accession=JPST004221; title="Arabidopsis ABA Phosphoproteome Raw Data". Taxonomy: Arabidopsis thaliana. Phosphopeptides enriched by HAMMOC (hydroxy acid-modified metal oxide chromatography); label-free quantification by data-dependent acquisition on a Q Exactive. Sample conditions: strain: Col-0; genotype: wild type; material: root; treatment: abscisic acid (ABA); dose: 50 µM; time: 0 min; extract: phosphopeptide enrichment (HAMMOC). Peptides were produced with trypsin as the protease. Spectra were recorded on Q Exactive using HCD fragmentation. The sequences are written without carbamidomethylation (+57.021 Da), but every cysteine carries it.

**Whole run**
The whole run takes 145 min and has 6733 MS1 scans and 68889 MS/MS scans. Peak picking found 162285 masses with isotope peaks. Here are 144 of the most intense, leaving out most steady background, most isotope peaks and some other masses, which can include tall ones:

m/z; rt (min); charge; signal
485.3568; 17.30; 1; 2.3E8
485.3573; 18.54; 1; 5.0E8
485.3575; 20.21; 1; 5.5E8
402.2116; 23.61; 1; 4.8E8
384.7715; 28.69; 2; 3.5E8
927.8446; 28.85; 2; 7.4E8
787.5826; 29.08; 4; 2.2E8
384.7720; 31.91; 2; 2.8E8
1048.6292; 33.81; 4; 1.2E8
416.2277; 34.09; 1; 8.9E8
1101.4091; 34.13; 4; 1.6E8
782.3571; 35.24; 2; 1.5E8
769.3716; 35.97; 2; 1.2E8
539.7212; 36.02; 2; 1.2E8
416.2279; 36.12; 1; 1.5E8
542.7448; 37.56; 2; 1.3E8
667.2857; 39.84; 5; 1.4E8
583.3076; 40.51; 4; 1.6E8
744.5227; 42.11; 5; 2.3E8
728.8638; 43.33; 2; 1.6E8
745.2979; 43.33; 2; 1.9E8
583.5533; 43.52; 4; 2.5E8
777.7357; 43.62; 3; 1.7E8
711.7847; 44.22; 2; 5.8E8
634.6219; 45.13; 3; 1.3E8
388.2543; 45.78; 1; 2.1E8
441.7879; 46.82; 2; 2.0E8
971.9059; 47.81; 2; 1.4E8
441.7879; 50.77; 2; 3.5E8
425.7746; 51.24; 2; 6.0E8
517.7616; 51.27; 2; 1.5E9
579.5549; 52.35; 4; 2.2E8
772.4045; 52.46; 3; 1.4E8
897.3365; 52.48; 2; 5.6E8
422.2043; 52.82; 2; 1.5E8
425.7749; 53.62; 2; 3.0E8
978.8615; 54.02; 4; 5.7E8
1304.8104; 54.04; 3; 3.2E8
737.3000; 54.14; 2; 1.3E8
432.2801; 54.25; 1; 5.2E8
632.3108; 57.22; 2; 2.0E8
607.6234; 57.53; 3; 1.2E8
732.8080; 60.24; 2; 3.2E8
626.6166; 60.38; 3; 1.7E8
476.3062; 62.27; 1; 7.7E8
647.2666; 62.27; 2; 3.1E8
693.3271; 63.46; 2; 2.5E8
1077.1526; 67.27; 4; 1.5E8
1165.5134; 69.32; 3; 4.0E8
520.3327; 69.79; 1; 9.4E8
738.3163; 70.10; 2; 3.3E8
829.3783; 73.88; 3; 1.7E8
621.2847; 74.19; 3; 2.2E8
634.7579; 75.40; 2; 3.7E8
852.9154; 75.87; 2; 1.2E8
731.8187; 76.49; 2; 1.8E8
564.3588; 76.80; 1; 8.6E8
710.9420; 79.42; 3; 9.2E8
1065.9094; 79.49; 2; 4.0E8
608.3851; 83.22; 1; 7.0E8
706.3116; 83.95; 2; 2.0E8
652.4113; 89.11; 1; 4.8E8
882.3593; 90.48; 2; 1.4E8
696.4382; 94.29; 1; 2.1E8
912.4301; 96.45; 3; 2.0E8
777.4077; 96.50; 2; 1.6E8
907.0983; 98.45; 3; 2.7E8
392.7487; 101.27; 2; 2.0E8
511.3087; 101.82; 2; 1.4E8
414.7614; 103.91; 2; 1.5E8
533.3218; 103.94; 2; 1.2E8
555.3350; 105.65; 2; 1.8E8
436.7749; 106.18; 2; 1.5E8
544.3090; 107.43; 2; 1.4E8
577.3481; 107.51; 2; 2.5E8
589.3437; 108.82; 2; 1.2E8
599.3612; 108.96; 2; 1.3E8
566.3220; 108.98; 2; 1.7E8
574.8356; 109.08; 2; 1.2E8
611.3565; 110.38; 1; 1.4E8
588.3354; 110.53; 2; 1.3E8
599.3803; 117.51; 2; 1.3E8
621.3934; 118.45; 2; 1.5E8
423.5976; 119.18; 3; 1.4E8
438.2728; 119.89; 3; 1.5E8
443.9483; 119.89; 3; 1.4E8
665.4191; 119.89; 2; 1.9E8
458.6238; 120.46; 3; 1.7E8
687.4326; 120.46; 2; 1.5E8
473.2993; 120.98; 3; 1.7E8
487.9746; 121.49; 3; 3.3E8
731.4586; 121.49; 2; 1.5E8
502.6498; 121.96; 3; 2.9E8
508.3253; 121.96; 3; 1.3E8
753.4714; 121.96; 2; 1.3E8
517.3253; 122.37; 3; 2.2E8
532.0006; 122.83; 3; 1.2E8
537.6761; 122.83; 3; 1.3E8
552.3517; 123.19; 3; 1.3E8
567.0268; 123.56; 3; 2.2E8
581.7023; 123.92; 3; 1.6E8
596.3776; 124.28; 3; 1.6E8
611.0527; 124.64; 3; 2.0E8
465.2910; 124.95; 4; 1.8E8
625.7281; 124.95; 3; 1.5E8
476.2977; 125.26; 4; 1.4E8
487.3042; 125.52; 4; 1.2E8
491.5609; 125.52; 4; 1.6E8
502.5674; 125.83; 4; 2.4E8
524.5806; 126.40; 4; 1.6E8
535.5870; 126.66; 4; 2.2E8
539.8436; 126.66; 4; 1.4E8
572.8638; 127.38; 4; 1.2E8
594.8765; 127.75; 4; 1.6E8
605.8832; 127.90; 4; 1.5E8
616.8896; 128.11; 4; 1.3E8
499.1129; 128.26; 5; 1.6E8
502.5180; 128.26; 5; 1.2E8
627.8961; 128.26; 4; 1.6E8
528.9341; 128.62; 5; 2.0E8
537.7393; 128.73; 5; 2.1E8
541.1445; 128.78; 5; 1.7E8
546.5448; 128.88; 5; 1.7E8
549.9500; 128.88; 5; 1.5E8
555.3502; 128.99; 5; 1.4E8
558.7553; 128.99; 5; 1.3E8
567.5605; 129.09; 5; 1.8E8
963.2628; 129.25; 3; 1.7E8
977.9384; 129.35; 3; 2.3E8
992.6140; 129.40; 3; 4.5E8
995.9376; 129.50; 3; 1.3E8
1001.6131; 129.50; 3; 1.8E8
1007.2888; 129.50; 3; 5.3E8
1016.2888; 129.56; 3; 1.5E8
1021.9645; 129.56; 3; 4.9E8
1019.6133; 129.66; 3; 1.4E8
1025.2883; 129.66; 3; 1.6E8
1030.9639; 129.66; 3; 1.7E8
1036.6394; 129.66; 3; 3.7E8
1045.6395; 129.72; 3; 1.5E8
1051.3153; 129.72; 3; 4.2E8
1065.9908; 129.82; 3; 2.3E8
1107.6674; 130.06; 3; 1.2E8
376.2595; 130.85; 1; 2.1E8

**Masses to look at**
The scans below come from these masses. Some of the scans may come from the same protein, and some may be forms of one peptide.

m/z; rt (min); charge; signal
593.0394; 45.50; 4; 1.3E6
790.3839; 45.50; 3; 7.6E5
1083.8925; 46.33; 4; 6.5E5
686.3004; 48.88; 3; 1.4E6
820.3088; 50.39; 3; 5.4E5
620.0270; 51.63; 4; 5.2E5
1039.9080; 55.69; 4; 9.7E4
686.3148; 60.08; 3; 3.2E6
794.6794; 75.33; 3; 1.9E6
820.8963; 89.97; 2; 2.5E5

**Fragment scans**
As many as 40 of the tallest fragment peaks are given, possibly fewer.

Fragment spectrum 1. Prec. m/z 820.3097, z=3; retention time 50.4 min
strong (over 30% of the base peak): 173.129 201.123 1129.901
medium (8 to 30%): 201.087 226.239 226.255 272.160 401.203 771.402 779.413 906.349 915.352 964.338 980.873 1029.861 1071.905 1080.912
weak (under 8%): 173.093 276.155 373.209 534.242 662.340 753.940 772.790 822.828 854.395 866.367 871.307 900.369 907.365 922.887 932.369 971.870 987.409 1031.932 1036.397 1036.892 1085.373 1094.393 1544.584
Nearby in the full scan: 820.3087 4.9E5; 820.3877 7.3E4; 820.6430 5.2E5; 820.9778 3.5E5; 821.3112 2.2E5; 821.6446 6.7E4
Assignments:
  276.16 y2 +EK
  534.24 y4 +EE
  662.34 y5 +K
  900.37 y7 +S[Phospho]A
  987.41 y8 +S
  871.31 y14 2+
  964.34 y16 2+ +GE
  1029.86 y17 2+ +M
  1129.90 y19 2+ +AE
  201.12 b2 +SI
  272.16 b3 +A
  401.20 b4 +E
  772.79 y13-H3PO4 2+
  915.35 y16-H3PO4 2+
  980.87 y17-H3PO4 2+
  1085.37 y18-H2O 2+
  1080.91 y19-H3PO4 2+
  173.13 a2
  373.21 a4
  173.09 int. AE-CO
  201.09 int. AE
Rank 1: SIAEMGEVDEDS[Phospho]ESS[Phospho]AKEEEK
Probability correct: 75%
Alternatives: SIAEMGEVDEDS[Phospho]ES[Phospho]SAKEEEK - 10%; SIAEMGEVDEDSES[Phospho]S[Phospho]AKEEEK - 10%
Same sequence; the site is what is uncertain.
Protein: DUF7798 domain-containing protein (At2g15860, A0A178VMJ6)

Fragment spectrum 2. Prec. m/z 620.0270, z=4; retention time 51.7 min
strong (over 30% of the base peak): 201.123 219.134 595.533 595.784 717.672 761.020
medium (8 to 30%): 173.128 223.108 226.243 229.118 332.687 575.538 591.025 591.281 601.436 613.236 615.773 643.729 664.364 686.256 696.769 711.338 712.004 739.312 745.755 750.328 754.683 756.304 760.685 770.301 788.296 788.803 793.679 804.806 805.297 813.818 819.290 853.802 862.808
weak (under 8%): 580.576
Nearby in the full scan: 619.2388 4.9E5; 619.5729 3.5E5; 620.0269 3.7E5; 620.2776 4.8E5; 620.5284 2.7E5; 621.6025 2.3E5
Assignments:
  664.36 y5
  332.69 y5 2+
  750.33 y18 3+
  229.12 b2 +VE
  201.12 a2
  595.53 prec-H3PO4 4+
  615.77 prec-NH3 4+
  595.78 prec-H3PO4 4+ isotope
Rank 1: VES[Phospho]DHLQVSDHDIEEPKYEK
Probability correct: 35%
Alternatives: VESDHLQVS[Phospho]DHDIEEPKYEK - 25%
Same sequence; the site is what is uncertain.
Protein: Calmodulin-binding domain-containing protein (A0MFH7), if the peptide is right

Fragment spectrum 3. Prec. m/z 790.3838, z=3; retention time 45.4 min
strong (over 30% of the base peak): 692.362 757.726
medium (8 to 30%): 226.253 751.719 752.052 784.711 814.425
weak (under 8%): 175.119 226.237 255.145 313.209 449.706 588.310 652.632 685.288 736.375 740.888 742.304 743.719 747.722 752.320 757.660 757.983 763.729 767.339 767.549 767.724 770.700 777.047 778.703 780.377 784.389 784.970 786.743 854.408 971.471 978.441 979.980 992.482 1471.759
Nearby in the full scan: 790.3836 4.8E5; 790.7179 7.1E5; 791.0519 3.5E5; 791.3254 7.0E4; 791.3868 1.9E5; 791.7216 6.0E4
Assignments:
  175.12 y1 +R
  736.38 y15 2+
  814.43 y16 2+ +R
  313.21 b2 +RR
  742.30 b5 +S[Phospho]FD
  449.71 b6 2+ +R
  255.15 y2-NH3
  979.98 y19-H3PO4 2+
  757.73 prec-H3PO4 3+
  784.71 prec-NH3 3+
Rank 1: RRS[Phospho]FDRPPSSLTSPSTSASPR
Probability correct: 60%
Protein: Calmodulin-binding domain-containing protein (A0MFH7), if the peptide is right

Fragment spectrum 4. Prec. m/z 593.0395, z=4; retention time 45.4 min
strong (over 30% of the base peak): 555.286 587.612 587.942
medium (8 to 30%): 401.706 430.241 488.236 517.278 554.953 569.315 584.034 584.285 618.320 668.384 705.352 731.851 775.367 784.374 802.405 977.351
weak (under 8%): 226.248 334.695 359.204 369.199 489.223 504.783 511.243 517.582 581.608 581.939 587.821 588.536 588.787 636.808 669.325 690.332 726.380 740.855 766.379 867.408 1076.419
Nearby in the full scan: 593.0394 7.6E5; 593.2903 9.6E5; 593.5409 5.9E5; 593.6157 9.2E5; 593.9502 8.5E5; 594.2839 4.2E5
Assignments:
  359.20 y3 +SPR
  430.24 y4 +A
  517.28 y5 +S
  618.32 y6 +T
  705.35 y7 +S
  802.41 y8 +P
  401.71 y8 2+
  690.33 b11 2+
  740.86 b12 2+ +T
  784.37 b13 2+ +S
  489.22 b7-H2O 2+
  731.85 b12-H2O 2+
  775.37 b13-H2O 2+
  867.41 b15-H2O 2+
  588.54 prec-H2O 4+
  588.79 prec-NH3 4+
Rank 1: RRS[Phospho]FDRPPSSLTSPSTSASPR
Probability correct: 35%
Alternatives: RRSFDRPPS[Phospho]SLTSPSTSASPR - 25%; RRSFDRPPSS[Phospho]LTSPSTSASPR - 20%
Same sequence; the site is what is uncertain.
Protein: Calmodulin-binding domain-containing protein (A0MFH7)

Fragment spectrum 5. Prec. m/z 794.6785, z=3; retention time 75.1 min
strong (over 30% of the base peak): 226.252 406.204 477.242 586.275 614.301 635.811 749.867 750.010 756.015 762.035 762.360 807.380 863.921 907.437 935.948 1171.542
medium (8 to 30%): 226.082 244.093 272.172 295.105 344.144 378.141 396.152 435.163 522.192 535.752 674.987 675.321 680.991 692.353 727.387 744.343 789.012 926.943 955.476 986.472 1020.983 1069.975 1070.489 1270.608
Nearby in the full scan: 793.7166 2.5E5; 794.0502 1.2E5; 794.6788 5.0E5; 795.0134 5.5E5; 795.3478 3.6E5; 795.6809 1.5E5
Assignments:
  406.20 y4
  477.24 y5 +A
  614.30 y6 +H
  727.39 y7 +L
  955.48 y9 +NN
  1070.49 y10 +D
  535.75 y10 2+
  1171.54 y11 +T
  586.28 y11 2+
  1270.61 y12 +V
  635.81 y12 2+
  692.35 y13 2+ +L
  749.87 y14 2+ +D
  807.38 y15 2+ +D
  863.92 y16 2+ +L
  907.44 y17 2+ +S
  935.95 y18 2+ +G
  986.47 y19 2+ +T
  1069.98 y20 2+ +S[Phospho]
  244.09 b2 +EN
  926.94 y18-H2O 2+
  1020.98 y20-H3PO4 2+
  226.08 b2-H2O
  344.14 int. LDD
Rank 1: ENS[Phospho]TGSLDDLVTDNNLHASSGR
Probability correct: 95%
Protein: Triacylglycerol lipase SDP1 (SDP1, Q9LZA6)

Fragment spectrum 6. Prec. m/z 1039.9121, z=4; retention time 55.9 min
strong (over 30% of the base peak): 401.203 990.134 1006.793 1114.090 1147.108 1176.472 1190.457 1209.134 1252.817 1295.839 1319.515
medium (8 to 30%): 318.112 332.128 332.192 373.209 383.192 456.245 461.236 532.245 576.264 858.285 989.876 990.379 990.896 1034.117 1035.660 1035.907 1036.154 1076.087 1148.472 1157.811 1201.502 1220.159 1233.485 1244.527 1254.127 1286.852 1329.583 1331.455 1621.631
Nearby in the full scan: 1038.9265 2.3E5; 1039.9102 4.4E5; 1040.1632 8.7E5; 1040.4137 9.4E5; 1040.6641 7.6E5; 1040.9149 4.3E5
Assignments:
  332.19 y3 +NAK
  461.24 y4 +E
  576.26 y5 +D
  858.29 y7 +S[Phospho]D
  1331.46 y11
  1114.09 y29 3+
  1147.11 y30 3+ +V
  1209.13 y32 3+ +GE
  1252.82 y33 3+ +M
  1295.84 y34 3+ +E
  1319.52 y35 3+ +A
  989.88 y35 4+
  401.20 b4
  532.25 b5 +M
  1176.47 b11
  1233.49 y11-H3PO4
  1621.63 y29-H3PO4 2+
  383.19 b4-H2O
  373.21 a4
  1148.47 a11
  1035.66 prec-NH3 4+
  318.11 int. EMG
  332.13 int. AEM
  990.13 y35 4+ isotope
  990.38 y35 4+ 2nd isotope
  1035.91 prec-NH3 4+ isotope
  1036.15 prec-NH3 4+ 2nd isotope
Rank 1: SIAEMGEVDEDSESSAKEEEKTEEADTEQDS[Phospho]DDENAK
Probability correct: 90%
Protein: DUF7798 domain-containing protein (At2g15860, A0A178VMJ6)

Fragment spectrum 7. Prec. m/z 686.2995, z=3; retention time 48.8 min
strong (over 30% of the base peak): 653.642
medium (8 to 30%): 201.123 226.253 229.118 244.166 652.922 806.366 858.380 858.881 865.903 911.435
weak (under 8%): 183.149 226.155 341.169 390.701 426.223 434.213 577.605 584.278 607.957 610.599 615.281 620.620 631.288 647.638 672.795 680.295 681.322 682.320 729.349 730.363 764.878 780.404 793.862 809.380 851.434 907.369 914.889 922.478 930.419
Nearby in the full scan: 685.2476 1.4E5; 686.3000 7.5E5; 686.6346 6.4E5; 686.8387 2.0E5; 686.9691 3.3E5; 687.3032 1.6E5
Assignments:
  244.17 y2 +PK
  730.36 y6
  434.21 y7 2+ +H
  914.89 y15 2+
  229.12 b2 +VE
  681.32 b6
  809.38 b7 +Q
  907.37 b15 2+
  226.16 y2-H2O
  764.88 y13-H3PO4 2+
  865.90 y15-H3PO4 2+
  930.42 y16-H3PO4 2+
  615.28 b11-H3PO4 2+
  672.80 b12-H3PO4 2+
  793.86 b14-H3PO4 2+
  858.38 b15-H3PO4 2+
  201.12 a2
  653.64 prec-H3PO4 3+
  680.30 prec-H2O 3+
  858.88 b15-H3PO4 2+ isotope
Rank 1: VESDHLQVS[Phospho]DHDIEEPK
Probability correct: 99%
Protein: Calmodulin-binding domain-containing protein (A0MFH7)

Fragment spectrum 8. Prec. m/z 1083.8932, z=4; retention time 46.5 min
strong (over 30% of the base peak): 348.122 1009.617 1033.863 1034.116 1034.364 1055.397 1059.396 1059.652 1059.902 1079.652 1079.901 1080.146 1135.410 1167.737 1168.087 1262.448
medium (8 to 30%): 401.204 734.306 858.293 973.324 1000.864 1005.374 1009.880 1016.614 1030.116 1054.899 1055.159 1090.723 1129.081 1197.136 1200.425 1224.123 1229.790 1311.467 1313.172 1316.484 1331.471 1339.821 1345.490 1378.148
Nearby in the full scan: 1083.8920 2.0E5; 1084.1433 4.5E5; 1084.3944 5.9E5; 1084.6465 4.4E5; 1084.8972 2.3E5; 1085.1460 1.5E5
Assignments:
  858.29 y7
  973.32 y8 +D
  1331.47 y11 +TEQ
  1129.08 y28 3+
  1200.43 y30 3+ +VD
  1262.45 y32 3+ +GE
  1311.47 y33 3+ +M[Oxidation]
  1378.15 y35 3+ +AE
  1033.86 y35 4+
  401.20 b4
  734.31 b7 +M[Oxidation]GE
  1059.40 prec-H3PO4 4+
  1079.65 prec-NH3 4+
  348.12 int. AEM[Oxidation]
  1034.12 y35 4+ isotope
  1034.36 y35 4+ 2nd isotope
  1059.65 prec-H3PO4 4+ isotope
  1059.90 prec-H3PO4 4+ 2nd isotope
  1079.90 prec-NH3 4+ isotope
  1080.15 prec-NH3 4+ 2nd isotope
Rank 1: SIAEM[Oxidation]GEVDEDS[Phospho]ES[Phospho]SAKEEEKTEEADTEQDS[Phospho]DDENAK
Probability correct: 10%
Alternatives: SIAEM[Oxidation]GEVDEDS[Phospho]ESS[Phospho]AKEEEKTEEADTEQDS[Phospho]DDENAK - 10%; SIAEM[Oxidation]GEVDEDSES[Phospho]S[Phospho]AKEEEKTEEADTEQDS[Phospho]DDENAK - 10%; SIAEM[Oxidation]GEVDEDS[Phospho]ESSAKEEEKT[Phospho]EEADTEQDS[Phospho]DDENAK - 5%
Same sequence; the site is what is uncertain.
Protein: DUF7798 domain-containing protein (At2g15860, A0A178VMJ6), if the peptide is right

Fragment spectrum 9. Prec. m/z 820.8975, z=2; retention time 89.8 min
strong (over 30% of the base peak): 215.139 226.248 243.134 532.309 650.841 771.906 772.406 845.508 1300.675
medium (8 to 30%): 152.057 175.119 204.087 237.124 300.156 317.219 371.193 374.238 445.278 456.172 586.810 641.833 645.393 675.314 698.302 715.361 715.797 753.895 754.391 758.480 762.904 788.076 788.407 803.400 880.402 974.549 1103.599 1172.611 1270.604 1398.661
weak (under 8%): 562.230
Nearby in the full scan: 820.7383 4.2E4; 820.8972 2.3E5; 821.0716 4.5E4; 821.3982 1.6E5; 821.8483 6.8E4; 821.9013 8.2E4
Assignments:
  317.22 y3 +GLK
  445.28 y4 +Q
  532.31 y5 +S
  645.39 y6 +L
  758.48 y7 +L
  845.51 y8 +S
  974.55 y9 +E
  1103.60 y10 +E
  1270.60 y11 +S[Phospho]
  1398.66 y13 +GA
  243.13 b2 +LE
  300.16 b3 +G
  371.19 b4 +A
  1172.61 y11-H3PO4
  586.81 y11-H3PO4 2+
  1300.68 y13-H3PO4
  650.84 y13-H3PO4 2+
  715.36 y14-H3PO4 2+
  698.30 b7-H3PO4
  215.14 a2
  771.91 prec-H3PO4 2+
  772.41 prec-H3PO4 2+ isotope
Rank 1: LEGAS[Phospho]EESLLSQGLK
Probability correct: 99%
Protein: DUF7798 domain-containing protein (At2g15860, A0A178VMJ6)

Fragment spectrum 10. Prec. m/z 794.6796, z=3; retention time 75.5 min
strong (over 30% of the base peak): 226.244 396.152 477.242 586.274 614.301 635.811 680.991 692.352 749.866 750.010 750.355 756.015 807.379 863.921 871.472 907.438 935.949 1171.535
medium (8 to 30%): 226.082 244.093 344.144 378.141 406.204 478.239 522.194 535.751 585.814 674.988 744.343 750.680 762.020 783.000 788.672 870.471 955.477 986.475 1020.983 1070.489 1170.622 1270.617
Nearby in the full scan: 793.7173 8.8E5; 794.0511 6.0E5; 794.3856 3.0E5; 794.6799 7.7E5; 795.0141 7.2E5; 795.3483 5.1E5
The same precursor as scan 5 and at about the same time. The peaks in common include scan 5's y12 2+, y13 2+, y14 2+, y15 2+, y16 2+, y17 2+, y18 2+ and y19 2+.
Assignments:
  406.20 y4
  477.24 y5 +A
  614.30 y6 +H
  955.48 y9 +NNL
  478.24 y9 2+
  1070.49 y10 +D
  535.75 y10 2+
  1171.54 y11 +T
  586.27 y11 2+
  1270.62 y12 +V
  635.81 y12 2+
  692.35 y13 2+ +L
  749.87 y14 2+ +D
  807.38 y15 2+ +D
  863.92 y16 2+ +L
  907.44 y17 2+ +S
  935.95 y18 2+ +G
  986.48 y19 2+ +T
  244.09 b2 +EN
  1020.98 y20-H3PO4 2+
  226.08 b2-H2O
  762.02 prec-H3PO4 3+
  788.67 prec-H2O 3+
  344.14 int. LDD
Rank 1: ENS[Phospho]TGSLDDLVTDNNLHASSGR
Probability correct: 95%
Protein: Triacylglycerol lipase SDP1 (SDP1, Q9LZA6)

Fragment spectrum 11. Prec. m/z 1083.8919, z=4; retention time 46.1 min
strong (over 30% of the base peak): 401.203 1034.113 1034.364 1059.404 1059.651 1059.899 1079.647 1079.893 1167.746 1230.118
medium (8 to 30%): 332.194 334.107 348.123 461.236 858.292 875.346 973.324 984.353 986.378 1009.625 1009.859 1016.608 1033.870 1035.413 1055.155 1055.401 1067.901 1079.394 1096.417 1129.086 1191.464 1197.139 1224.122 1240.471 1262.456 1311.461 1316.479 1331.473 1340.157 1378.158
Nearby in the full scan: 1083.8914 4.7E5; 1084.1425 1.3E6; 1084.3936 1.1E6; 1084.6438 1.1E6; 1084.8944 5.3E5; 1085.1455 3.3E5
Assignments:
  332.19 y3 +NAK
  461.24 y4 +E
  858.29 y7 +S[Phospho]DD
  973.32 y8 +D
  1331.47 y11 +TEQ
  1262.46 y32 3+
  1311.46 y33 3+ +M[Oxidation]
  1378.16 y35 3+ +AE
  1033.87 y35 4+
  401.20 b4
  875.35 y8-H3PO4
  1059.40 prec-H3PO4 4+
  1067.90 prec-CH4SO 4+
  1079.39 prec-H2O 4+
  1079.65 prec-NH3 4+
  334.11 int. EM[Oxidation]G
  348.12 int. AEM[Oxidation]
  1034.11 y35 4+ isotope
  1034.36 y35 4+ 2nd isotope
  1059.65 prec-H3PO4 4+ isotope
  1059.90 prec-H3PO4 4+ 2nd isotope
  1079.89 prec-NH3 4+ isotope
Rank 1: SIAEM[Oxidation]GEVDEDS[Phospho]ES[Phospho]SAKEEEKTEEADTEQDS[Phospho]DDENAK
Probability correct: 10%
Alternatives: SIAEM[Oxidation]GEVDEDS[Phospho]ESS[Phospho]AKEEEKTEEADTEQDS[Phospho]DDENAK - 10%; SIAEM[Oxidation]GEVDEDSES[Phospho]S[Phospho]AKEEEKTEEADTEQDS[Phospho]DDENAK - 5%; S[Phospho]IAEM[Oxidation]GEVDEDS[Phospho]ESSAKEEEKTEEADTEQDS[Phospho]DDENAK - 5%
Same sequence; the site is what is uncertain.
Protein: DUF7798 domain-containing protein (At2g15860, A0A178VMJ6), if the peptide is right

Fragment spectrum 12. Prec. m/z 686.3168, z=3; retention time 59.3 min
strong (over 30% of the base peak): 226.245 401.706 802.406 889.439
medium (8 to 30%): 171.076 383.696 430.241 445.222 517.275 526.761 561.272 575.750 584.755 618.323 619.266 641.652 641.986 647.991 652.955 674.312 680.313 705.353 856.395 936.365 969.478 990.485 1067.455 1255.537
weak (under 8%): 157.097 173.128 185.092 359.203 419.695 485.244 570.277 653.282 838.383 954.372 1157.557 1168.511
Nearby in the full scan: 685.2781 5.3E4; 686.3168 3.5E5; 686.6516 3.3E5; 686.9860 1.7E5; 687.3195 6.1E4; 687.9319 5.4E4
Assignments:
  359.20 y3 +SPR
  430.24 y4 +A
  517.28 y5 +S
  618.32 y6 +T
  705.35 y7 +S
  802.41 y8 +P
  401.71 y8 2+
  889.44 y9 +S
  445.22 y9 2+
  990.49 y10 +T
  954.37 b8
  1067.46 b9 +L
  1168.51 b10 +T
  584.76 b10 2+
  1255.54 b11 +S
  856.40 b8-H3PO4
  936.37 b8-H2O
  969.48 b9-H3PO4
  485.24 b9-H3PO4 2+
  575.75 b10-H2O 2+
  1157.56 b11-H3PO4
  619.27 b11-H2O 2+
  680.31 prec-H2O 3+
  157.10 int. PS-CO
  185.09 int. PS
Rank 1: S[Phospho]FDRPPSSLTSPSTSASPR
Probability correct: 80%
Alternatives: SFDRPPS[Phospho]SLTSPSTSASPR - 15%
Same sequence; the site is what is uncertain.
Protein: Calmodulin-binding domain-containing protein (A0MFH7)

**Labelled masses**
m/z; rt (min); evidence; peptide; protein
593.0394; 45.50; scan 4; RRS[Phospho]FDRPPSSLTSPSTSASPR (site uncertain); Calmodulin-binding domain-containing protein (A0MFH7)
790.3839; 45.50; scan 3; RRS[Phospho]FDRPPSSLTSPSTSASPR (uncertain); Calmodulin-binding domain-containing protein (A0MFH7), if the peptide is right
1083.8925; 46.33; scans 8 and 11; SIAEM[Oxidation]GEVDEDS[Phospho]ES[Phospho]SAKEEEKTEEADTEQDS[Phospho]DDENAK (only a guess); DUF7798 domain-containing protein (A0A178VMJ6), if the peptide is right
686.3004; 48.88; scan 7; VESDHLQVS[Phospho]DHDIEEPK; Calmodulin-binding domain-containing protein (A0MFH7)
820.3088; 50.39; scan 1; SIAEMGEVDEDS[Phospho]ESS[Phospho]AKEEEK (site uncertain); DUF7798 domain-containing protein (A0A178VMJ6)
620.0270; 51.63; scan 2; VES[Phospho]DHLQVSDHDIEEPKYEK (only a guess); Calmodulin-binding domain-containing protein (A0MFH7), if the peptide is right
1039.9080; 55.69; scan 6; SIAEMGEVDEDSESSAKEEEKTEEADTEQDS[Phospho]DDENAK; DUF7798 domain-containing protein (A0A178VMJ6)
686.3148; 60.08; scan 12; S[Phospho]FDRPPSSLTSPSTSASPR (site uncertain); Calmodulin-binding domain-containing protein (A0MFH7)
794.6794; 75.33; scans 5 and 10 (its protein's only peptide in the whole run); ENS[Phospho]TGSLDDLVTDNNLHASSGR; SDP1 (rests on one peptide)
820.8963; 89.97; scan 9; LEGAS[Phospho]EESLLSQGLK; DUF7798 domain-containing protein (A0A178VMJ6)

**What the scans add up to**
- Scans 1, 6 and 9: 3 peptides of DUF7798 domain-containing protein (At2g15860, A0A178VMJ6). These scans cover residues 79-115 and 124-138 of its 512 residues. Scans 8 and 11 may belong here too.
- Scans 4, 7 and 12: 3 peptides of Calmodulin-binding domain-containing protein (A0MFH7). These scans cover residues 83-103 and 208-224 of its 444 residues. Scans 2 and 3 may belong here too.